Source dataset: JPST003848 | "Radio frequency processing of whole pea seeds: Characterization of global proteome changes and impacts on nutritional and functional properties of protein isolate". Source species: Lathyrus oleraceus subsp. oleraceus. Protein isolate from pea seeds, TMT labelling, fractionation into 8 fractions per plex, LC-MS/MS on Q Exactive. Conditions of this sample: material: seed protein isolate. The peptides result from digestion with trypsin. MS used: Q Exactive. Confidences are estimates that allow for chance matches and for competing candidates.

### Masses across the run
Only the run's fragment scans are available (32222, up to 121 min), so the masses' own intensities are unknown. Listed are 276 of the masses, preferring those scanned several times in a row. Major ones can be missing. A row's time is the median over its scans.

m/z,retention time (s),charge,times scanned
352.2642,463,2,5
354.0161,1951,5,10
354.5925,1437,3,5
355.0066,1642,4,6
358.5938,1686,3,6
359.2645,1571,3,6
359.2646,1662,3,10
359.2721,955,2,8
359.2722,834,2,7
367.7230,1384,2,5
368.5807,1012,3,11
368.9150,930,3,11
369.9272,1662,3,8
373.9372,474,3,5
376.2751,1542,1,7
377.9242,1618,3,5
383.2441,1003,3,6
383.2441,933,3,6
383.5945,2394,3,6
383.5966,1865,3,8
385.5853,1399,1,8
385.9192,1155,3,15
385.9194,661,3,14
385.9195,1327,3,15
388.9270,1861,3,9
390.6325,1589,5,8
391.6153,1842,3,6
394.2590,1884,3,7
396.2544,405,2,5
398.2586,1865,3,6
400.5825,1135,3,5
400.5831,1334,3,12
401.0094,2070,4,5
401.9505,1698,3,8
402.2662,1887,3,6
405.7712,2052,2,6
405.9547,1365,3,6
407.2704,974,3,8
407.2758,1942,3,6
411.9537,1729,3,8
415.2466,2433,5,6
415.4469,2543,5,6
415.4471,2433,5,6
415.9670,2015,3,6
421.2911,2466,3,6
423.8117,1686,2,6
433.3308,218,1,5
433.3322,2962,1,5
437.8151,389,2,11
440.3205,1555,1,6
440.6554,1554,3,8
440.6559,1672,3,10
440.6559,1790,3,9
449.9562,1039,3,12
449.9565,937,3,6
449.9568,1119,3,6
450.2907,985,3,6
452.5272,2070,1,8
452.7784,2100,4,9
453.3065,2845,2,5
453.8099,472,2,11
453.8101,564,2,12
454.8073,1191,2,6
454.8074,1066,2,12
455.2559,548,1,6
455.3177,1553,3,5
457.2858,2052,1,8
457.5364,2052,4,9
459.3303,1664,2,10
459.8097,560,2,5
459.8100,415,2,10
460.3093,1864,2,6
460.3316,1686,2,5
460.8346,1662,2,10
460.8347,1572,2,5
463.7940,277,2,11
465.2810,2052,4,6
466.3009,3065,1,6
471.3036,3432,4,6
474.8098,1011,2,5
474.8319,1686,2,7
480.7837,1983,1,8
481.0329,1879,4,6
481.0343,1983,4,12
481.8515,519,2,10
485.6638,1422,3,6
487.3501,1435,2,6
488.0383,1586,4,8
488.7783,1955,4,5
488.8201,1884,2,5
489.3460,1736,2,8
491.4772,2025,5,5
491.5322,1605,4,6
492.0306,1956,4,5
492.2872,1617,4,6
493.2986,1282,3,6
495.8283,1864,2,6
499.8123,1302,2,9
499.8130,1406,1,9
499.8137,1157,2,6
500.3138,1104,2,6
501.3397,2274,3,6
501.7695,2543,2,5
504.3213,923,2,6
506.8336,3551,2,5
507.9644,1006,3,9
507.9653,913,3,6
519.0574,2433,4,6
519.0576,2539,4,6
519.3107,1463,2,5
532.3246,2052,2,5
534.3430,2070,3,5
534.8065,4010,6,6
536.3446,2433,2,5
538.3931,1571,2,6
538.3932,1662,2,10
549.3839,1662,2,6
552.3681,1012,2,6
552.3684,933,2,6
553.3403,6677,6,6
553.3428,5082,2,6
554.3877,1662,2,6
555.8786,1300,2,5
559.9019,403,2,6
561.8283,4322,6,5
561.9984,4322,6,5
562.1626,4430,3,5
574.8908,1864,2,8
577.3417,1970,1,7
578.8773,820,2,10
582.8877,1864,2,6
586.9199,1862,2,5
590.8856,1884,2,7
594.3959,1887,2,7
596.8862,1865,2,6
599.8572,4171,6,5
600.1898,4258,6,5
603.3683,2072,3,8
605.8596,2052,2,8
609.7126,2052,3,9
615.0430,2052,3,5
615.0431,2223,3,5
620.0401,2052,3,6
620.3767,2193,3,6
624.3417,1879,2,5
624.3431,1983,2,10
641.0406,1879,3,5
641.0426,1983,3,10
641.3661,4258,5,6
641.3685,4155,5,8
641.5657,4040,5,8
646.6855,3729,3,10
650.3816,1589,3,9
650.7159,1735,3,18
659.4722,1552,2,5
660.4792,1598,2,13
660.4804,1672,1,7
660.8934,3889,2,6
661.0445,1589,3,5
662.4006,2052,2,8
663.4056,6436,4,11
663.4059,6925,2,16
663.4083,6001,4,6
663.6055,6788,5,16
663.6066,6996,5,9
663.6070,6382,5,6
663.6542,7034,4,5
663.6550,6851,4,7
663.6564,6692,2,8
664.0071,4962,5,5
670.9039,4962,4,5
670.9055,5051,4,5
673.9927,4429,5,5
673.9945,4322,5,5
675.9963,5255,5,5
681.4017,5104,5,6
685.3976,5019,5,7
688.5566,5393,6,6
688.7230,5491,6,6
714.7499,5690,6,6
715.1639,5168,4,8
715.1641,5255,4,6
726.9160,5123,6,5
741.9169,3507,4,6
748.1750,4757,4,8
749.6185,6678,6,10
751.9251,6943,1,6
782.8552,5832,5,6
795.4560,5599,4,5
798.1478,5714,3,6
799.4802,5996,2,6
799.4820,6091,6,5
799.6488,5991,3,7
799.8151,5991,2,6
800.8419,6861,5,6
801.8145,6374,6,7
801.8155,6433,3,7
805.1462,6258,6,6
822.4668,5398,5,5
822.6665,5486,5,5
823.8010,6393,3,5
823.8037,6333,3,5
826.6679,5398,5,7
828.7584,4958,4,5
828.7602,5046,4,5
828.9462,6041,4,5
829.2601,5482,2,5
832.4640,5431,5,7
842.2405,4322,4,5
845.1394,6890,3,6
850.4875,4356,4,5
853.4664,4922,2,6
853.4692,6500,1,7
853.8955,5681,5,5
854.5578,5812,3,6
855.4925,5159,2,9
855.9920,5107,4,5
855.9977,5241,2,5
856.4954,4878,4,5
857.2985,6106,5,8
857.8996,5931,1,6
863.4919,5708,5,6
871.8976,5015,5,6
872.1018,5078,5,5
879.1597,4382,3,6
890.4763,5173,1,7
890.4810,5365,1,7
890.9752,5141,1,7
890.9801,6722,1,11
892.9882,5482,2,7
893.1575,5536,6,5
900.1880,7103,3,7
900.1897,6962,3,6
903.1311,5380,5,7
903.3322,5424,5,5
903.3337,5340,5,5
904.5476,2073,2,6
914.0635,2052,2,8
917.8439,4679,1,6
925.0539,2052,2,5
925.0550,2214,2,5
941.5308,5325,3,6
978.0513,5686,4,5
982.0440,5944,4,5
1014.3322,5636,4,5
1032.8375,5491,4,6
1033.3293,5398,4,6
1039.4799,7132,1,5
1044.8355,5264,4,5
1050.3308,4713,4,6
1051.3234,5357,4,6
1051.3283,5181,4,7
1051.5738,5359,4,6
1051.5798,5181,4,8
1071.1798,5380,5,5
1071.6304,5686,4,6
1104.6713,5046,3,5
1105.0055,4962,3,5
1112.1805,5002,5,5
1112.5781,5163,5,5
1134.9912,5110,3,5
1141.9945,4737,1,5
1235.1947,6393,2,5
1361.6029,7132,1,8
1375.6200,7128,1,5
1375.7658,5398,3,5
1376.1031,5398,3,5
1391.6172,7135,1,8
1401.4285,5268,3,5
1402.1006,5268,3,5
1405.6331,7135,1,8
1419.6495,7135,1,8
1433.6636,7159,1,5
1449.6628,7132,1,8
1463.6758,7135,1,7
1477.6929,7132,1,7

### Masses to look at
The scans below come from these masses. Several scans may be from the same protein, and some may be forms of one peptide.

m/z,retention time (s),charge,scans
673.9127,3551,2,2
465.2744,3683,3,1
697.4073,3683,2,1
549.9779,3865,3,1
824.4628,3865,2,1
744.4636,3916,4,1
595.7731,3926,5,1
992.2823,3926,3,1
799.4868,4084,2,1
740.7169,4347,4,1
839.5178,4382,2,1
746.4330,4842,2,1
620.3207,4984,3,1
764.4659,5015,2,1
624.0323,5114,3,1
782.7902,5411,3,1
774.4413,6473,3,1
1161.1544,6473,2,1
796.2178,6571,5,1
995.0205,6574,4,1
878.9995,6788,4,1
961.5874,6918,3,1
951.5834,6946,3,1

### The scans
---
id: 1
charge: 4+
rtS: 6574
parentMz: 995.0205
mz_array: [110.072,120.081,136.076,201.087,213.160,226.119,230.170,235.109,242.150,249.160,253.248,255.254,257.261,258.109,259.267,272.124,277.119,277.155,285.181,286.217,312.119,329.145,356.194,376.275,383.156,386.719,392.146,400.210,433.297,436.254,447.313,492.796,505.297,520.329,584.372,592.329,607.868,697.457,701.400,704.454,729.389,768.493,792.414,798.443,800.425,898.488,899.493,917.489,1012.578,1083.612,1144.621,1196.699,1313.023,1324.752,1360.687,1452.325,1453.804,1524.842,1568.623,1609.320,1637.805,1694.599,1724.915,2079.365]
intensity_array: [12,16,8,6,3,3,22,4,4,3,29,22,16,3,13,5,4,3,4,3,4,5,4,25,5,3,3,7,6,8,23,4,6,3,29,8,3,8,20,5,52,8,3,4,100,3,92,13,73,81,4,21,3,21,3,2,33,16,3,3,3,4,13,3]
Potential peptides: {"[+229.1629]-FQSHAVLALQEAAEAYLVGLFEDTNLC[+45.9877]AIHAK[+229.1629]": "90%"}
Protein: Histone H3 (KIW84_014383, A0A9D5BMK7)
Fragment matches: imm H 110.072; imm F 120.081; imm Y 136.076; internal-EA 201.087; internal-VL 213.160; whole tag 230.170; internal-AY 235.109; internal-LQ 242.150; internal-YL-CO 249.160; internal-QE 258.109; internal-EAA 272.124; internal-FE 277.119; internal-YL 277.155; internal-QEA 329.145; b4-H2O 2+ 356.194; y1 376.275; internal-FED 392.146; y2 447.313; b2 505.297; y3 584.372; b3 592.329; y4 697.457; b4 729.389; y5 768.493; b13 2+ 798.443; b5 800.425; b15 2+ 898.488; b6 899.493; y6 917.489; b7 1012.578; b8 1083.612; y8 1144.621; b9 1196.699; b10 1324.752; y10 1360.687; b11 1453.804; b12 1524.842; b14 1724.915

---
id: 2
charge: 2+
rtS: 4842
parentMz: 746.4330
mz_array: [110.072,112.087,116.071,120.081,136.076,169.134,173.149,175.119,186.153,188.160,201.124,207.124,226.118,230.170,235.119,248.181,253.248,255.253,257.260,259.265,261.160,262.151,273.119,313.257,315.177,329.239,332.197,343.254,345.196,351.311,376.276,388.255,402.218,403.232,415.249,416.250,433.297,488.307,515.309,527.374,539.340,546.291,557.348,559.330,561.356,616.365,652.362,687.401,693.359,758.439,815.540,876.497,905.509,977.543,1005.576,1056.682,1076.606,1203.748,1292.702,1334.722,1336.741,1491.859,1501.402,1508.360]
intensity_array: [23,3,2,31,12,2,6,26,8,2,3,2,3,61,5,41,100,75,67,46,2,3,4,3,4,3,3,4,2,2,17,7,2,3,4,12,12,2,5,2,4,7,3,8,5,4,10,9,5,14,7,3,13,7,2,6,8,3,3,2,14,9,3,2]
Potential peptides: {"[+229.1629]-WVTAAFLALDR": "99%"}
Protein: HECT-type E3 ubiquitin transferase (KIW84_022051, A0A9D4YBI5)
Fragment matches: imm R-NH3 112.087; imm F 120.081; y1 175.119; whole tag 230.170; y2-NH3 273.119; a1 388.255; y3 403.232; b1 416.250; b3 616.365; b4 687.401; b5 758.439; y8 876.497; b6 905.509; y9 977.543; y10 1076.606; p 1491.859

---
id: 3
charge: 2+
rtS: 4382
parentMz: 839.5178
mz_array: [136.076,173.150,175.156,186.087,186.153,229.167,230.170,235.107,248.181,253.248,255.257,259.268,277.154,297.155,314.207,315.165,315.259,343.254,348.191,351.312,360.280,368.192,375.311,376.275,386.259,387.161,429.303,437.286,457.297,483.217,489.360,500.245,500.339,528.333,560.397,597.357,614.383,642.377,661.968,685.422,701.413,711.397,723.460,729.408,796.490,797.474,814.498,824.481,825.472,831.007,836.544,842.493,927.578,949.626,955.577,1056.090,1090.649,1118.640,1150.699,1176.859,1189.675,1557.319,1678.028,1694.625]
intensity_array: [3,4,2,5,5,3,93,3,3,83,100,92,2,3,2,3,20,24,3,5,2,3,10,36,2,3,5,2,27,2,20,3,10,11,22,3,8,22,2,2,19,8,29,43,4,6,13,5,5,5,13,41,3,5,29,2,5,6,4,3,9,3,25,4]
Potential peptides: {"[+229.1629]-VQRWRYALK[+229.1629]": "98%"}
Protein: TIR domain-containing protein (KIW84_045759, A0A9D4XP11)
Fragment matches: imm Y 136.076; whole tag 230.170; internal-YAL 348.191; y1 376.275; a2 429.303; b2 457.297; y2 489.360; y3 560.397; y4 723.460; p-NH3 2+ 831.007; a5 927.578; b5 955.577; a6 1090.649; b6 1118.640; b7 1189.675; p 1678.028

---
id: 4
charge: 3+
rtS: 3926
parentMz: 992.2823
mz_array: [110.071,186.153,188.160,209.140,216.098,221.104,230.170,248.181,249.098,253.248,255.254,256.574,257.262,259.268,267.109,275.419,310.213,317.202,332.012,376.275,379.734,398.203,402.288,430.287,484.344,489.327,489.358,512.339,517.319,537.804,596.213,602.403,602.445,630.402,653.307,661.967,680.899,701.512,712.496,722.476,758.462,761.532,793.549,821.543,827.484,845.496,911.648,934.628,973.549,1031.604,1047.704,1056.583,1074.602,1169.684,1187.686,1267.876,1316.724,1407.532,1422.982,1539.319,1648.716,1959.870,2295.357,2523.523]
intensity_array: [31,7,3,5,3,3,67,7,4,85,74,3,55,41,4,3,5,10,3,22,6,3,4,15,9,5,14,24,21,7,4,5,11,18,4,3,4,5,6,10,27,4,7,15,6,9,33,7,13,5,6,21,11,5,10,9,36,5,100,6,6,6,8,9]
Potential peptides: {"[+229.1629]-SLSLQSQTIEHVPGK[+229.1629]PLVLLK[+229.1629]": "99%"}
Protein: N-acyl-aliphatic-L-amino acid amidohydrolase (KIW84_063188, A0A9D5A6G7)
Fragment matches: imm H 110.071; internal-QS 216.098; whole tag 230.170; internal-EH-H2O 249.098; internal-EH 267.109; internal-PLV 310.213; b1 317.202; y1 376.275; a2 402.288; b2 430.287; a3 489.327; y2 489.358; internal-PGK[+229.1629] 512.339; b3 517.319; y3 602.445; b4 630.402; y4 701.512; internal-PGK[+229.1629]PL 722.476; b5 758.462; y10 2+ 761.532; y11-NH3 2+ 821.543; b6-H2O 827.484; b6 845.496; y6 911.648; b7 973.549; b8-H2O 1056.583; b8 1074.602; b9-H2O 1169.684; b9 1187.686; b10 1316.724; y9 1422.982

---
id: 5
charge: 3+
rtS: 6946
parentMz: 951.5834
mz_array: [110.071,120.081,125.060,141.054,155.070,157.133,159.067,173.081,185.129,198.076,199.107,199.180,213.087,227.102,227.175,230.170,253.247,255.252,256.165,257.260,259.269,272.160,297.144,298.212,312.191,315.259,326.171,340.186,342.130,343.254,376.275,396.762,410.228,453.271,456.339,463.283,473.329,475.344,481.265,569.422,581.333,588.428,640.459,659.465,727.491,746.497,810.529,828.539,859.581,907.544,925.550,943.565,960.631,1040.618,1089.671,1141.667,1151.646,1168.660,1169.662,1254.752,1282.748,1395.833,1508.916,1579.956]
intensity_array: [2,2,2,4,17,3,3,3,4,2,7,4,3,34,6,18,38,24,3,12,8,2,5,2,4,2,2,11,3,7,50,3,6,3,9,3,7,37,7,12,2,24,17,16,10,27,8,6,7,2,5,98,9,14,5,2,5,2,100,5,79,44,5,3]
Potential peptides: {"[+229.1629]-LLLASTDPEILIAALETLSALVK[+229.1629]": "99%"}
Protein: HECT-type E3 ubiquitin transferase (KIW84_022051, A0A9D4YBI5)
Fragment matches: internal-LA-CO 157.133; internal-LA 185.129; internal-PE-CO 199.107; internal-LL-CO 199.180; internal-DP 213.087; internal-PE 227.102; internal-LL 227.175; whole tag 230.170; internal-IAA 256.165; internal-LAS 272.160; internal-LLA 298.212; a1 315.259; internal-PEI 340.186; internal-DPE 342.130; b1 343.254; y1 376.275; internal-PEIL 453.271; b2 456.339; y2 475.344; b3 569.422; y3 588.428; b4 640.459; y4 659.465; b5 727.491; y5 746.497; b6-H2O 810.529; b6 828.539; y6 859.581; b7-H2O 925.550; b7 943.565; y7 960.631; b8 1040.618; y8 1089.671; a9 1141.667; b9-H2O 1151.646; b9 1169.662; a10 1254.752; b10 1282.748; b11 1395.833; b12 1508.916; b13 1579.956

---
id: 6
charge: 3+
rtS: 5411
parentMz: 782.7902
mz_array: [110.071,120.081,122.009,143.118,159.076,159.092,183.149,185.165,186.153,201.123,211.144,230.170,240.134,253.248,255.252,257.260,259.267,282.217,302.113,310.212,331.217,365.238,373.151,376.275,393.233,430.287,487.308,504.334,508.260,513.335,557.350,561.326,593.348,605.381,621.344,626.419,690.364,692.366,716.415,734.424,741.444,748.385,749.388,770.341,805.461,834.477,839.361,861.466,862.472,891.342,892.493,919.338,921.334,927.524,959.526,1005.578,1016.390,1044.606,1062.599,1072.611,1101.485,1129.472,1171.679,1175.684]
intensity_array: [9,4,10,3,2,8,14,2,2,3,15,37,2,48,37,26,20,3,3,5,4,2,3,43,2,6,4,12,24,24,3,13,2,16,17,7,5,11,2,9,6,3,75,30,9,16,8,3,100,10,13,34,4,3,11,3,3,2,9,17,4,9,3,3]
Potential peptides: {"[+229.1629]-TVMMGLPLVLGISAETQK[+229.1629]": "99%"}
Protein: Seipin-1 (KIW84_033424, A0A9D4XY14)
Fragment matches: internal-SA 159.076; internal-LP-CO 183.149; internal-IS 201.123; internal-LP 211.144; whole tag 230.170; internal-PLV 310.212; b1 331.217; y1 376.275; b2 430.287; y2-NH3 487.308; y2 504.334; b3 561.326; y3 605.381; b4 692.366; y4-H2O 716.415; y4 734.424; b5 749.388; y5 805.461; a6 834.477; b6 862.472; y6 892.493; b7 959.526; y7 1005.578; y8 1062.599; b8 1072.611; b9 1171.679; y9 1175.684

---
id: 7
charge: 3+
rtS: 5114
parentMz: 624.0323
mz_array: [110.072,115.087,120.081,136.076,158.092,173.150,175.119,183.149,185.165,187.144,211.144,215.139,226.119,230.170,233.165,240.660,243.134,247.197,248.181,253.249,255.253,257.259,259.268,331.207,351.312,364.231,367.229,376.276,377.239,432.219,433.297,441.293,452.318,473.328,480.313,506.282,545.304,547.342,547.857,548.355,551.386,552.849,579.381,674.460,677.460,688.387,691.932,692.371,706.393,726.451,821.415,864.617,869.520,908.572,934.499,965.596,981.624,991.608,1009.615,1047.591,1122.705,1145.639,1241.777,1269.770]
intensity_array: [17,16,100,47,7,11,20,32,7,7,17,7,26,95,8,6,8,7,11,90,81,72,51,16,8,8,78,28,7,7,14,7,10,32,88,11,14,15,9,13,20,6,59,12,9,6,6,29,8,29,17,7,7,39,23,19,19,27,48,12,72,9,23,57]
Potential peptides: {"[+229.1629]-HLVFPLLEFLQER": "99%"}
Protein: Eukaryotic translation initiation factor 3 subunit E (KIW84_056879, A0A9D4X241)
Fragment matches: imm H 110.072; imm F 120.081; y1-NH3 158.092; y1 175.119; whole tag 230.170; b2 2+ 240.660; b1 367.229; y3 432.219; a2 452.318; b2 480.313; y4 545.304; a3 551.386; b3 579.381; y5 692.371; b4 726.451; y6 821.415; y7 934.499; y8 1047.591

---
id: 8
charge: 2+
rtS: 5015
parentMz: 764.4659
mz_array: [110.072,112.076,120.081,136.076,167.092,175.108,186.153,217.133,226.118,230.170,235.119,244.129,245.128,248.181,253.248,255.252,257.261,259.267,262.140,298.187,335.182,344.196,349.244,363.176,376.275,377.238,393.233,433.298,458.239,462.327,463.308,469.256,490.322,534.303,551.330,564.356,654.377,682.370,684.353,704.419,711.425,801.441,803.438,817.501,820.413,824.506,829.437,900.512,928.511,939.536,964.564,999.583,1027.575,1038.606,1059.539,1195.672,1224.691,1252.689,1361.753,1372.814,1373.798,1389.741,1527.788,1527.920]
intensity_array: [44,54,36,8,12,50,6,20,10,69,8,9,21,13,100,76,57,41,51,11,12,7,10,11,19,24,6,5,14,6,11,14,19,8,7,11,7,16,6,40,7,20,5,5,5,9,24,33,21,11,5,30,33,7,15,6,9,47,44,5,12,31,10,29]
Potential peptides: {"[+229.1629]-FLVDIFTSK[+229.1629]": "99%"}
Protein: HECT-type E3 ubiquitin transferase (KIW84_022051, A0A9D4YBI5)
Fragment matches: imm F 120.081; whole tag 230.170; a1 349.244; y1 376.275; b1 377.238; a2 462.327; y2 463.308; b2 490.322; y3 564.356; b4 704.419; y4 711.425; b5 817.501; y5 824.506; y6 939.536; b6 964.564; y7 1038.606; p 1527.920

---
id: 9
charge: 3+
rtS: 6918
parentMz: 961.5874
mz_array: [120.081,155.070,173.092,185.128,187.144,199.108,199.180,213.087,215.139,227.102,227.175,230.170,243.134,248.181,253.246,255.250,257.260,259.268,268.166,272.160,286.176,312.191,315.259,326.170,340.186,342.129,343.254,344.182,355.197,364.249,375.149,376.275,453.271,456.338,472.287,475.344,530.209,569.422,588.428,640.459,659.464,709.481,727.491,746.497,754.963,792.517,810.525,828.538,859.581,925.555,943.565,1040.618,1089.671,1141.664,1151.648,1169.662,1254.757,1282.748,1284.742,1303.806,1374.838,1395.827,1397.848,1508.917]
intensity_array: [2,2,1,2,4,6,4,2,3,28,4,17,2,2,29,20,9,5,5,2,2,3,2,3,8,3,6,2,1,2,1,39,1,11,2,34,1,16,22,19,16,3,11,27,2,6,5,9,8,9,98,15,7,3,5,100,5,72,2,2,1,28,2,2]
Potential peptides: {"[+229.1629]-LLLASTDPEIIIATLETLSALVK[+229.1629]": "99%"}
Protein: a variant or close relative of HECT-type E3 ubiquitin transferase (KIW84_022051, A0A9D4YBI5)
Fragment matches: internal-AT 173.092; internal-LA 185.128; internal-TL-CO 187.144; internal-PE-CO 199.108; internal-LL-CO 199.180; internal-DP 213.087; internal-TL 215.139; internal-PE 227.102; internal-LL 227.175; whole tag 230.170; internal-EI 243.134; internal-IAT-H2O 268.166; internal-LAS 272.160; internal-IAT 286.176; a1 315.259; internal-TLE-H2O 326.170; internal-PEI 340.186; internal-DPE 342.129; b1 343.254; internal-TLE 344.182; internal-ASTD 375.149; y1 376.275; internal-PEII 453.271; b2 456.338; y2 475.344; b3 569.422; y3 588.428; b4 640.459; y4 659.464; b5-H2O 709.481; b5 727.491; y5 746.497; b6-H2O 810.525; b6 828.538; y6 859.581; b7-H2O 925.555; b7 943.565; b8 1040.618; y8 1089.671; a9 1141.664; b9-H2O 1151.648; b9 1169.662; a10 1254.757; b10 1282.748; y10 1303.806; y11 1374.838; b11 1395.827; b12 1508.917

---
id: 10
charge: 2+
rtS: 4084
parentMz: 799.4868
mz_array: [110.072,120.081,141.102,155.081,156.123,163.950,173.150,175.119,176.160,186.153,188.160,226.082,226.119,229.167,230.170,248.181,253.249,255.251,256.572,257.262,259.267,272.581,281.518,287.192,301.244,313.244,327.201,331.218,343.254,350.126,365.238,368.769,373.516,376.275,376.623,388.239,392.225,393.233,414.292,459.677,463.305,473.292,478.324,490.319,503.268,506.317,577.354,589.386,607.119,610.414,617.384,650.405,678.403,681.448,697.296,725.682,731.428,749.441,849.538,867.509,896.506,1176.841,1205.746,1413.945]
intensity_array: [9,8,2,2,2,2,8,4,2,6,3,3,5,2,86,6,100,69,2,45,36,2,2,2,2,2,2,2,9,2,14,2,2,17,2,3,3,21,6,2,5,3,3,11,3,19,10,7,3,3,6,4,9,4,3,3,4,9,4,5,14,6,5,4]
Potential peptides: {"[+229.1629]-YLATAFIVNK[+229.1629]": "99%"}
Protein: Eukaryotic translation initiation factor 3 subunit E (KIW84_056879, A0A9D4X241)
Fragment matches: imm F 120.081; whole tag 230.170; internal-IVN 327.201; a1 365.238; y1 376.275; b1 393.233; y2-NH3 473.292; a2 478.324; y2 490.319; b2 506.317; b3 577.354; y3 589.386; a4 650.405; b4 678.403; b5-H2O 731.428; b5 749.441; y5 849.538; b6 896.506; y9 1205.746

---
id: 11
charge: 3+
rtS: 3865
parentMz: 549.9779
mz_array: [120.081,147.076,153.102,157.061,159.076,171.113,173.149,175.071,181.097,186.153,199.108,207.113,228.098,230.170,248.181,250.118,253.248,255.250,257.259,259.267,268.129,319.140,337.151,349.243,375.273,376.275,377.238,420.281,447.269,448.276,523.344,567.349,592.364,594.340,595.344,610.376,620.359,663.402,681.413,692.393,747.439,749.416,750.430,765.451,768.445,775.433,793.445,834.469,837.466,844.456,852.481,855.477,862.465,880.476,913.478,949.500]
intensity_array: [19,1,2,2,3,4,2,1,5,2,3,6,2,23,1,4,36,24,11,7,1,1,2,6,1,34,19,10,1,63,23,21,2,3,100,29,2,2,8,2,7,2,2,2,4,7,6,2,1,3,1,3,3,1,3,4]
Potential peptides: {"[+229.1629]-FAFPTSSASFK[+229.1629]": "99%"}
Protein: DUF7733 domain-containing protein (KIW84_051905, A0A9D4WNB4)
Fragment matches: imm F 120.081; internal-SS-CO 147.076; internal-SS-H2O 157.061; internal-SA 159.076; internal-PT-CO 171.113; internal-SS 175.071; internal-PT-H2O 181.097; internal-PT 199.108; whole tag 230.170; a1 349.243; y1 376.275; b1 377.238; a2 420.281; b2 448.276; y2 523.344; a3 567.349; y3-H2O 592.364; b3 595.344; y3 610.376; y4-H2O 663.402; y4 681.413; b4 692.393; y5-H2O 750.430; a5 765.451; y5 768.445; b5-H2O 775.433; b5 793.445; y6-H2O 837.466; a6 852.481; y6 855.477; b6-H2O 862.465; b6 880.476; b7-H2O 949.500

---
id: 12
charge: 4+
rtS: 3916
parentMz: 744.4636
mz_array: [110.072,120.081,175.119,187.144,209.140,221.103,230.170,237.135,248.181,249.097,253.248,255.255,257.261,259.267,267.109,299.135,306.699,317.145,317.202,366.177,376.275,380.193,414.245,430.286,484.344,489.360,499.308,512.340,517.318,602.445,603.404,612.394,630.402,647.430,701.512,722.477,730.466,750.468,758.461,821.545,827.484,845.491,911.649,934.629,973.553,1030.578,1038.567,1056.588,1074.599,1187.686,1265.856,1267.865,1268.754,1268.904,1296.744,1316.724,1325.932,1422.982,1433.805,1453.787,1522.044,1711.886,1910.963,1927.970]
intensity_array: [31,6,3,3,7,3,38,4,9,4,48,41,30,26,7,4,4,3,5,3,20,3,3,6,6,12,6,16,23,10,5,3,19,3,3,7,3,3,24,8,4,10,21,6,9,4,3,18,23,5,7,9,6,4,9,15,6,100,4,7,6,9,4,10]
Same neutral mass as scan 4, at another charge and at about the same time. Recurring here: that scan's b9, b10, y1, y2, y3, y4, y6 and y9.
Potential peptides: {"[+229.1629]-SLSLQSQTIEHVPGK[+229.1629]PLVLLK[+229.1629]": "99%"}
Protein: N-acyl-aliphatic-L-amino acid amidohydrolase (KIW84_063188, A0A9D5A6G7)
Fragment matches: imm H 110.072; internal-HV-CO 209.140; whole tag 230.170; internal-HV 237.135; internal-EH-H2O 249.097; internal-EH 267.109; internal-SQT-H2O 299.135; internal-SQT 317.145; b1 317.202; internal-EHV 366.177; y1 376.275; internal-IEH 380.193; b2 430.286; y2 489.360; b3-H2O 499.308; internal-PGK[+229.1629] 512.340; b3 517.318; y3 602.445; b4-H2O 612.394; b4 630.402; y4 701.512; internal-PGK[+229.1629]PL 722.477; a5 730.466; b5 758.461; y11-NH3 2+ 821.545; b6-H2O 827.484; b6 845.491; y6 911.649; b7 973.553; b8-H2O 1056.588; b8 1074.599; b9 1187.686; y7 1268.904; b10 1316.724; y8 1325.932; y9 1422.982; b11 1453.787; y10 1522.044

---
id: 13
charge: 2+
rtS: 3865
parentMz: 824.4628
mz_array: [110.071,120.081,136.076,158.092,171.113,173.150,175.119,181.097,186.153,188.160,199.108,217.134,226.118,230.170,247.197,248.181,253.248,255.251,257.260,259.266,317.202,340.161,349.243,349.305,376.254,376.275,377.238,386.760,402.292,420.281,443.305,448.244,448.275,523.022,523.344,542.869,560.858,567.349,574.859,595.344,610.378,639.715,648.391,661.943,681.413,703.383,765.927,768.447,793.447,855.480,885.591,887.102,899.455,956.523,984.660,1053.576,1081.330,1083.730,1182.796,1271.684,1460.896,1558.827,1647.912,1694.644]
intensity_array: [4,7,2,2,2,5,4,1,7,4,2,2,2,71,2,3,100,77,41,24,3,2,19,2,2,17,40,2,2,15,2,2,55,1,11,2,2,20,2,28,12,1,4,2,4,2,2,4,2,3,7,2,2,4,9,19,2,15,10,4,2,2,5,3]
Same neutral mass as scan 11, at another charge and at about the same time. Recurring here: that scan's b3, b5, y1, y2, y3, y4, y5 and y6.
Potential peptides: {"[+229.1629]-FAFPTSSASFK[+229.1629]": "99%"}
Protein: DUF7733 domain-containing protein (KIW84_051905, A0A9D4WNB4)
Fragment matches: imm F 120.081; whole tag 230.170; a1 349.243; y1 376.275; b1 377.238; a2 420.281; b2 448.275; y2 523.344; a3 567.349; b3 595.344; y3 610.378; y4 681.413; y5 768.447; b5 793.447; y6 855.480; y7 956.523; y8 1053.576; y10 1271.684; p 1647.912

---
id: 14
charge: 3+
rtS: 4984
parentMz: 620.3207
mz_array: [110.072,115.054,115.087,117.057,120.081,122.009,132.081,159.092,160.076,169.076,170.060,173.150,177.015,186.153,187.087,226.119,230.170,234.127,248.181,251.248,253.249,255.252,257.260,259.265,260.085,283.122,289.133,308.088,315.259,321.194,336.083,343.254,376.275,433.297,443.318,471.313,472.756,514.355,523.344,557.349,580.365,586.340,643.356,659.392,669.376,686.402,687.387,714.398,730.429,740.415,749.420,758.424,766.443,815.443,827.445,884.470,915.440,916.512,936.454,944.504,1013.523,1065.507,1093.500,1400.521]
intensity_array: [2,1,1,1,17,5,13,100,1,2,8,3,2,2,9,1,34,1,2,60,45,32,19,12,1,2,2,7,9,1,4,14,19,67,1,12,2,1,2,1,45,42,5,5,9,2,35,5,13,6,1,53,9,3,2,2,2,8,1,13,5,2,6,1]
Potential peptides: {"[+229.1629]-IQDTAWC[+45.9877]WFGK[+229.1629]": "45%", "[+229.1629]-LQDTAWC[+45.9877]WFGK[+229.1629]": "45%"}
Leucine and isoleucine cannot be told apart here.
Protein: DUF7733 domain-containing protein (KIW84_051905, A0A9D4WNB4)
Fragment matches, assuming the first: imm F 120.081; imm W 159.092; whole tag 230.170; internal-WC[+45.9877]-CO 308.088; a1 315.259; internal-WC[+45.9877] 336.083; b1 343.254; y1 376.275; y2 433.297; a2 443.318; b2 471.313; y3 580.365; b3 586.340; a4 659.392; b4-H2O 669.376; b4 687.387; a5 730.429; b5-H2O 740.415; y4-NH3 749.420; b5 758.424; y4 766.443; y5 915.440; a6 916.512; b6 944.504; a7 1065.507; b7 1093.500

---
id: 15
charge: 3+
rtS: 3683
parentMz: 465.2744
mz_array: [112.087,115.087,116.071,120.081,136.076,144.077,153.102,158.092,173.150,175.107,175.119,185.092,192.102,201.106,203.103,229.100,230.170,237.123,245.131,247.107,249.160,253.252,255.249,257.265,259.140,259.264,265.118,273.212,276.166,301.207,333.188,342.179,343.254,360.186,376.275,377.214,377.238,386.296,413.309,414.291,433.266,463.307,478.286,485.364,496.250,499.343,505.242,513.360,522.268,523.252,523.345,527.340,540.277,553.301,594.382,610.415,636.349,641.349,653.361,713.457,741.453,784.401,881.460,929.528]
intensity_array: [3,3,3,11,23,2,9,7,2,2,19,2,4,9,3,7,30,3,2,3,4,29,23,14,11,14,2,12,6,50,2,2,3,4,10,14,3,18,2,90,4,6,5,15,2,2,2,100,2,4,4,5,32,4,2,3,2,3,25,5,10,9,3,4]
Potential peptides: {"[+229.1629]-ALVPMIYTTR": "99%"}
Protein: DUF7733 domain-containing protein (KIW84_051905, A0A9D4WNB4)
Fragment matches: imm R-NH3 112.087; imm Y 136.076; y1-NH3 158.092; internal-TT-CO 175.107; y1 175.119; internal-TT-H2O 185.092; internal-PM-CO 201.106; internal-TT 203.103; internal-PM 229.100; whole tag 230.170; internal-YT-CO 237.123; internal-MI 245.131; internal-YT-H2O 247.107; y2-NH3 259.140; internal-YT 265.118; a1 273.212; y2 276.166; b1 301.207; y3-NH3 360.186; y3 377.214; a2 386.296; b2 414.291; a3 485.364; b3 513.360; y4-H2O 522.268; y4-NH3 523.252; y4 540.277; b4 610.415; y5 653.361; a5 713.457; b5 741.453; y6 784.401; y7 881.460

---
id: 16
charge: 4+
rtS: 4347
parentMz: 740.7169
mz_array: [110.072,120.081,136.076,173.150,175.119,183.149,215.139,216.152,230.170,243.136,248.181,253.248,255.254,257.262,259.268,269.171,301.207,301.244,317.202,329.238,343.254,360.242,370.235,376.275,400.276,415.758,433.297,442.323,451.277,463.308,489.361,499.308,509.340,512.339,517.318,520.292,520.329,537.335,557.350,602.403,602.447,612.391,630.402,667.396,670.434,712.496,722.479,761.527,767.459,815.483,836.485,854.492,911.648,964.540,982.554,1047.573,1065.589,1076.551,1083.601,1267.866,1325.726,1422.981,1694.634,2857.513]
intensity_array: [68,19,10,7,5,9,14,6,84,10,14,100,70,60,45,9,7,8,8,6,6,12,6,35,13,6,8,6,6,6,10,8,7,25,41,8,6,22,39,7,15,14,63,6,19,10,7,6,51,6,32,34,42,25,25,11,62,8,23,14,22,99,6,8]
Potential peptides: {"[+229.1629]-SLSLHSQTIELVPGK[+229.1629]PLVLLK[+229.1629]": "99%"}
Protein: a variant or close relative of N-acyl-aliphatic-L-amino acid amidohydrolase (KIW84_063188, A0A9D5A6G7)
Fragment matches: imm H 110.072; internal-TI 215.139; whole tag 230.170; internal-IE 243.136; b1 317.202; y1 376.275; y2 489.361; b3-H2O 499.308; internal-PGK[+229.1629] 512.339; b3 517.318; a4 602.403; y3 602.447; b4-H2O 612.391; b4 630.402; internal-PGK[+229.1629]PL 722.479; y10 2+ 761.527; b5 767.459; b6-H2O 836.485; b6 854.492; y6 911.648; b7-H2O 964.540; b7 982.554; b8-H2O 1065.589; b8 1083.601; b10 1325.726; y9 1422.981

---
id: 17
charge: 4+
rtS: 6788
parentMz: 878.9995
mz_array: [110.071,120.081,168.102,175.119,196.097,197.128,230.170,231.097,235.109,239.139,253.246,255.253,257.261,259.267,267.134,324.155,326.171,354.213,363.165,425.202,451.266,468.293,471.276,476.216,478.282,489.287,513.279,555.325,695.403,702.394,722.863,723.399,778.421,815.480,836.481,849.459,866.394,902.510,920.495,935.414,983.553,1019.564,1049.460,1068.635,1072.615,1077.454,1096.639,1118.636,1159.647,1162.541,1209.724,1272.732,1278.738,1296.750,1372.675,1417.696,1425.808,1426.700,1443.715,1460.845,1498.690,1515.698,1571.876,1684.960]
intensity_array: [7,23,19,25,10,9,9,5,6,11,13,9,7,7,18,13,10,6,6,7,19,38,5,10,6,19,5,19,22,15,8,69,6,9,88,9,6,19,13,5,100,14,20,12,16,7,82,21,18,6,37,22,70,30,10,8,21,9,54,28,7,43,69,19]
Potential peptides: {"[+229.1629]-SATPHLFLLSFQILTENVISGLSLFSPPVR": "99%"}
Protein: DUF7733 domain-containing protein (KIW84_051905, A0A9D4WNB4)
Fragment matches: imm H 110.071; imm F 120.081; y1 175.119; internal-PV 197.128; whole tag 230.170; internal-TE 231.097; internal-SF 235.109; y3-NH3 354.213; internal-SFQ 363.165; y4-NH3 451.266; y4 468.293; b3-H2O 471.276; b3 489.287; y5 555.325; a5 695.403; y6 702.394; b5 723.399; y7 815.480; b6 836.481; y16-H2O 2+ 849.459; y8 902.510; b7 983.553; a8 1068.635; y10 1072.615; b8 1096.639; y11 1159.647; b9 1209.724; y12 1272.732; b10-H2O 1278.738; b10 1296.750; b11-H2O 1425.808; b12 1571.876; b13 1684.960

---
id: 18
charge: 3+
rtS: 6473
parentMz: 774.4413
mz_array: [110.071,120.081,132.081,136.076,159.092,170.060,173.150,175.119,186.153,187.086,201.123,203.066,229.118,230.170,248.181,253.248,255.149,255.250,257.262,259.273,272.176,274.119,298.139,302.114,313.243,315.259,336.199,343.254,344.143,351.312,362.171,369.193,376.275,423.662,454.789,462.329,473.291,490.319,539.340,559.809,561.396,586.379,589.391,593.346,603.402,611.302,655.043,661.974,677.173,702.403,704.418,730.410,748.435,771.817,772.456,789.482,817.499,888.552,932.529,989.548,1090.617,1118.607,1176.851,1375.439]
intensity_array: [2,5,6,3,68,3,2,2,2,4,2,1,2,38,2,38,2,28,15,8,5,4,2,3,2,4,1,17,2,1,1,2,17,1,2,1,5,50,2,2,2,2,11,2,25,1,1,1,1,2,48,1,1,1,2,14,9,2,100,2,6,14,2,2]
Potential peptides: {"[+229.1629]-IFVDIDWISDVWLNK[+229.1629]": "99%"}
Protein: DUF7733 domain-containing protein (KIW84_051905, A0A9D4WNB4)
Fragment matches: imm F 120.081; imm W 159.092; internal-IS 201.123; internal-SD 203.066; internal-DI 229.118; whole tag 230.170; internal-DW-CO 274.119; internal-DW 302.114; a1 315.259; b1 343.254; internal-DID 344.143; internal-FVD 362.171; y1 376.275; a2 462.329; y2-NH3 473.291; b2 490.319; a3 561.396; y3-NH3 586.379; b3 589.391; y8-H2O 2+ 593.346; y3 603.402; b4 704.418; y4-NH3 772.456; y4 789.482; b5 817.499; y5 888.552; b6 932.529; y7 1090.617; b7 1118.607

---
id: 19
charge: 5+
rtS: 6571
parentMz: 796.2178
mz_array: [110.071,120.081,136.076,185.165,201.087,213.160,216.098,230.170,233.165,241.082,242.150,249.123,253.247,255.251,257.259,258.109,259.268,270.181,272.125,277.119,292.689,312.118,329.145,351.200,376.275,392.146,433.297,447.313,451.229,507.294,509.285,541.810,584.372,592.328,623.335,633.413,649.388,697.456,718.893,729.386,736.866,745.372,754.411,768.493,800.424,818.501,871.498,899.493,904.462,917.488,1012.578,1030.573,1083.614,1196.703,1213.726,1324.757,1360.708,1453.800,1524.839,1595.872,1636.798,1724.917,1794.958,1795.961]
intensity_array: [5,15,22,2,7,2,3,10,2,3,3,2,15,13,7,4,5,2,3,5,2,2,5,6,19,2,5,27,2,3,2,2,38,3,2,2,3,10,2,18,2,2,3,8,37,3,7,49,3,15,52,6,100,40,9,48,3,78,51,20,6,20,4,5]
Same neutral mass as scan 1, at another charge and at about the same time. The peaks in common include scan 1's b12, b14, y1, y2, y3, y4, y5 and y6.
Potential peptides: {"[+229.1629]-FQSHAVLALQEAAEAYLVGLFEDTNLC[+45.9877]AIHAK[+229.1629]": "90%"}
Protein: Histone H3 (KIW84_014383, A0A9D5BMK7)
Fragment matches: imm H 110.071; imm F 120.081; imm Y 136.076; internal-VL-CO 185.165; internal-EA 201.087; internal-VL 213.160; internal-QS 216.098; whole tag 230.170; internal-LQ 242.150; internal-FE-CO 249.123; internal-QE 258.109; internal-LVG 270.181; internal-EAA 272.125; internal-FE 277.119; y3 2+ 292.689; internal-QEA 329.145; y1 376.275; internal-FED 392.146; y2 447.313; y3 584.372; b3 592.328; y9 2+ 623.335; y4 697.456; b11-NH3 2+ 718.893; b4 729.386; y11 2+ 745.372; b12-NH3 2+ 754.411; y5 768.493; b5 800.424; a6 871.498; b6 899.493; y6 917.488; b7 1012.578; y7 1030.573; b8 1083.614; b9 1196.703; b10 1324.757; b11 1453.800; b12 1524.839; b13 1595.872; y12 1636.798; b14 1724.917; b15 1795.961

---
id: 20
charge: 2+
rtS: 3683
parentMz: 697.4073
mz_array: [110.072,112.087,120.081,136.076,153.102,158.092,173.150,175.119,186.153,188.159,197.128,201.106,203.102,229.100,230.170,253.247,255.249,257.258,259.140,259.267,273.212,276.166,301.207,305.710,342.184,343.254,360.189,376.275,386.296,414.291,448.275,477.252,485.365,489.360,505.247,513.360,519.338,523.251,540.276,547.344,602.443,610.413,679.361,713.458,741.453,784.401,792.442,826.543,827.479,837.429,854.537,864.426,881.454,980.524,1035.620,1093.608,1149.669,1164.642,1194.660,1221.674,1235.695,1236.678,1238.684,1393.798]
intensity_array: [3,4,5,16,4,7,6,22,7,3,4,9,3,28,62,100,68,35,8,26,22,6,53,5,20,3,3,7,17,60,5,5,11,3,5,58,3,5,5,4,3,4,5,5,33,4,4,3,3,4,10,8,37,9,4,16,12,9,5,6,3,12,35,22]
The same neutral mass as scan 15, at another charge and at about the same time. The peaks in common include that scan's b3, b4, b5, y1, y2, y4, y6 and y7.
Potential peptides: {"[+229.1629]-ALVPMIYTTR": "99%"}
Protein: DUF7733 domain-containing protein (KIW84_051905, A0A9D4WNB4)
Fragment matches: imm R-NH3 112.087; imm Y 136.076; y1-NH3 158.092; y1 175.119; internal-VP 197.128; internal-PM-CO 201.106; internal-TT 203.102; internal-PM 229.100; whole tag 230.170; y2-NH3 259.140; a1 273.212; y2 276.166; b1 301.207; internal-PMI 342.184; y3-NH3 360.189; a2 386.296; b2 414.291; a3 485.365; internal-PMIY 505.247; b3 513.360; y4-NH3 523.251; y4 540.276; b4 610.413; a5 713.458; b5 741.453; y6 784.401; a6 826.543; b6 854.537; y7-NH3 864.426; y7 881.454; y8 980.524; y9 1093.608; p 1393.798

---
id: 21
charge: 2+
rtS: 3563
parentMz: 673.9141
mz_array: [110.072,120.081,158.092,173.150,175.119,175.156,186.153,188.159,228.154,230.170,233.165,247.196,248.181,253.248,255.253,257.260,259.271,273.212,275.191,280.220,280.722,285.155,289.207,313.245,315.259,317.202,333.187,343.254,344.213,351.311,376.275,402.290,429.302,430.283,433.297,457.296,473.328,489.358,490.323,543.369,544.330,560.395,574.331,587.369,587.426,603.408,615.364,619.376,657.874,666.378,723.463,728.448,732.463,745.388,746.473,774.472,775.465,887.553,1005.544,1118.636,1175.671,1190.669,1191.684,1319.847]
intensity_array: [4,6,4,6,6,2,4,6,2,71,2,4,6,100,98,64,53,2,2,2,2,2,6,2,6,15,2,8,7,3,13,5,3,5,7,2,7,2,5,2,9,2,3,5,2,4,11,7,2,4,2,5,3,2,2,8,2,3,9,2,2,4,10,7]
Potential peptides: {"[+229.1629]-SLNALWGK[+229.1629]": "90%"}
Protein: a variant or close relative of Eukaryotic translation initiation factor 3 subunit E (KIW84_056879, A0A9D4X241)
Fragment matches: whole tag 230.170; a1 289.207; b1 317.202; y1 376.275; a2 402.290; b2 430.283; y2 433.297; b3 544.330; a4 587.369; b4 615.364; y3 619.376; b5 728.448; y4 732.463
Further peaks fit a co-eluting peptide: [+229.1629]-LFLGNLQASR (2+, m/z 674.40): y1 175.119; y3 333.187; b2 490.323; y5 574.331; b3 603.408; b5 774.472; b6 887.553; y9 1005.544

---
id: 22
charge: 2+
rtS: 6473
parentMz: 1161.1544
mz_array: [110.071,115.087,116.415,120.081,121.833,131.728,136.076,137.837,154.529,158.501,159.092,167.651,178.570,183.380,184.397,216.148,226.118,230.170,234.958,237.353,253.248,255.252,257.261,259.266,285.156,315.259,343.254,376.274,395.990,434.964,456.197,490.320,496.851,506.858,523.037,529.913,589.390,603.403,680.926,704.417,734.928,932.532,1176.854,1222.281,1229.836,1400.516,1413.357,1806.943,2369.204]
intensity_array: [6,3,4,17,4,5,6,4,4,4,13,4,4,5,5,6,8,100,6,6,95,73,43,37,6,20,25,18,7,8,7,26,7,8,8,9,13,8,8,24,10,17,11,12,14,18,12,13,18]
The same neutral mass as scan 18, in a different charge state and at about the same time. The peaks in common include that scan's b1, b2, b3, b4, b6, y1 and y3.
Potential peptides: {"[+229.1629]-IFVDIDWISDVWLNK[+229.1629]": "99%"}
Protein: DUF7733 domain-containing protein (KIW84_051905, A0A9D4WNB4)
Fragment matches: imm F 120.081; imm W 159.092; whole tag 230.170; a1 315.259; b1 343.254; y1 376.274; b2 490.320; b3 589.390; y3 603.403; b4 704.417; b6 932.532

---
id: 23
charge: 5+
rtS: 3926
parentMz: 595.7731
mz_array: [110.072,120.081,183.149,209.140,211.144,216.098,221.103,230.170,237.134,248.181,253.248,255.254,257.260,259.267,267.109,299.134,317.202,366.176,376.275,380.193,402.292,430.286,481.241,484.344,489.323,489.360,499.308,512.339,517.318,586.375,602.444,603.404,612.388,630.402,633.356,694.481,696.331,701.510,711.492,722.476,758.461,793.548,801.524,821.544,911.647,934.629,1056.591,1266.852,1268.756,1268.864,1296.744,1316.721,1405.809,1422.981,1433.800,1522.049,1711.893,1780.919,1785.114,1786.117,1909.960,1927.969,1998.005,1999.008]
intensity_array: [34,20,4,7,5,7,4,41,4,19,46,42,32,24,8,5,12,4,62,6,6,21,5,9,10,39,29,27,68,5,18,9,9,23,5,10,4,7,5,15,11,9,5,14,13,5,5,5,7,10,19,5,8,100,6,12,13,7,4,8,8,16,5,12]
The same neutral mass as scan 12, in a different charge state and at about the same time. The peaks in common include scan 12's b10, y1, y2, y3, y4, y6, y9 and y10.
Potential peptides: {"[+229.1629]-SLSLQSQTIEHVPGK[+229.1629]PLVLLK[+229.1629]": "99%"}
Protein: N-acyl-aliphatic-L-amino acid amidohydrolase (KIW84_063188, A0A9D5A6G7)
Fragment matches: imm H 110.072; internal-PL-CO 183.149; internal-HV-CO 209.140; internal-PL 211.144; internal-QS 216.098; whole tag 230.170; internal-HV 237.134; internal-EH 267.109; b1 317.202; internal-EHV 366.176; y1 376.275; internal-IEH 380.193; a2 402.292; b2 430.286; internal-TIEH 481.241; a3 489.323; y2 489.360; b3-H2O 499.308; internal-PGK[+229.1629] 512.339; b3 517.318; y3 602.444; b4-H2O 612.388; b4 630.402; y4 701.510; internal-PGK[+229.1629]PL 722.476; b5 758.461; y11-NH3 2+ 821.544; y6 911.647; b8-H2O 1056.591; b10 1316.721; y9 1422.981; y10 1522.049

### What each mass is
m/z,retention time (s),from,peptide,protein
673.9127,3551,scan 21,[+229.1629]-SLNALWGK[+229.1629],a variant or close relative of Eukaryotic translation initiation factor 3 subunit E (A0A9D4X241)
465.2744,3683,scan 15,[+229.1629]-ALVPMIYTTR,DUF7733 domain-containing protein (A0A9D4WNB4)
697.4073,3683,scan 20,[+229.1629]-ALVPMIYTTR,DUF7733 domain-containing protein (A0A9D4WNB4)
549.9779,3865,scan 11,[+229.1629]-FAFPTSSASFK[+229.1629],DUF7733 domain-containing protein (A0A9D4WNB4)
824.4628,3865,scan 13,[+229.1629]-FAFPTSSASFK[+229.1629],DUF7733 domain-containing protein (A0A9D4WNB4)
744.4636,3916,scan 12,[+229.1629]-SLSLQSQTIEHVPGK[+229.1629]PLVLLK[+229.1629],N-acyl-aliphatic-L-amino acid amidohydrolase (A0A9D5A6G7)
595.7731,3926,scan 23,[+229.1629]-SLSLQSQTIEHVPGK[+229.1629]PLVLLK[+229.1629],N-acyl-aliphatic-L-amino acid amidohydrolase (A0A9D5A6G7)
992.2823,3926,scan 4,[+229.1629]-SLSLQSQTIEHVPGK[+229.1629]PLVLLK[+229.1629],N-acyl-aliphatic-L-amino acid amidohydrolase (A0A9D5A6G7)
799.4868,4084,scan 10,[+229.1629]-YLATAFIVNK[+229.1629],Eukaryotic translation initiation factor 3 subunit E (A0A9D4X241)
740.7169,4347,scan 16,[+229.1629]-SLSLHSQTIELVPGK[+229.1629]PLVLLK[+229.1629],a variant or close relative of N-acyl-aliphatic-L-amino acid amidohydrolase (A0A9D5A6G7)
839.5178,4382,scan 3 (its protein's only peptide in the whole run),[+229.1629]-VQRWRYALK[+229.1629],TIR domain-containing protein (A0A9D4XP11) (rests on one peptide)
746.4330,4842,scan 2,[+229.1629]-WVTAAFLALDR,HECT-type E3 ubiquitin transferase (A0A9D4YBI5)
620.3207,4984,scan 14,[+229.1629]-IQDTAWC[+45.9877]WFGK[+229.1629] (I or L uncertain),DUF7733 domain-containing protein (A0A9D4WNB4)
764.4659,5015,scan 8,[+229.1629]-FLVDIFTSK[+229.1629],HECT-type E3 ubiquitin transferase (A0A9D4YBI5)
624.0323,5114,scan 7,[+229.1629]-HLVFPLLEFLQER,Eukaryotic translation initiation factor 3 subunit E (A0A9D4X241)
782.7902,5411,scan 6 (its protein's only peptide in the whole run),[+229.1629]-TVMMGLPLVLGISAETQK[+229.1629],Seipin-1 (A0A9D4XY14) (rests on one peptide)
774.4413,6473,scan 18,[+229.1629]-IFVDIDWISDVWLNK[+229.1629],DUF7733 domain-containing protein (A0A9D4WNB4)
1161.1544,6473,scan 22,[+229.1629]-IFVDIDWISDVWLNK[+229.1629],DUF7733 domain-containing protein (A0A9D4WNB4)
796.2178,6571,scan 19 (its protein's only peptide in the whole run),[+229.1629]-FQSHAVLALQEAAEAYLVGLFEDTNLC[+45.9877]AIHAK[+229.1629],Histone H3 (A0A9D5BMK7) (rests on one peptide)
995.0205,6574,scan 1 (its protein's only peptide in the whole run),[+229.1629]-FQSHAVLALQEAAEAYLVGLFEDTNLC[+45.9877]AIHAK[+229.1629],Histone H3 (A0A9D5BMK7) (rests on one peptide)
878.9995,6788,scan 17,[+229.1629]-SATPHLFLLSFQILTENVISGLSLFSPPVR,DUF7733 domain-containing protein (A0A9D4WNB4)
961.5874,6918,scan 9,[+229.1629]-LLLASTDPEIIIATLETLSALVK[+229.1629],a variant or close relative of HECT-type E3 ubiquitin transferase (A0A9D4YBI5)
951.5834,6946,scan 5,[+229.1629]-LLLASTDPEILIAALETLSALVK[+229.1629],HECT-type E3 ubiquitin transferase (A0A9D4YBI5)

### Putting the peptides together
- Scans 2, 5, 8 and 9: 4 peptides of HECT-type E3 ubiquitin transferase (KIW84_022051, A0A9D4YBI5) or of its close relatives.
- Scans 4, 12, 16 and 23: 2 peptides of N-acyl-aliphatic-L-amino acid amidohydrolase (KIW84_063188, A0A9D5A6G7) or of its close relatives.
- Scans 7, 10 and 21: 3 peptides of Eukaryotic translation initiation factor 3 subunit E (KIW84_056879, A0A9D4X241) or of its close relatives.
- Scans 11, 13, 14, 15, 17, 18, 20 and 22: 5 peptides of DUF7733 domain-containing protein (KIW84_051905, A0A9D4WNB4). These scans cover residues 151-161, 209-248, 250-264 and 297-307 of its 368 residues.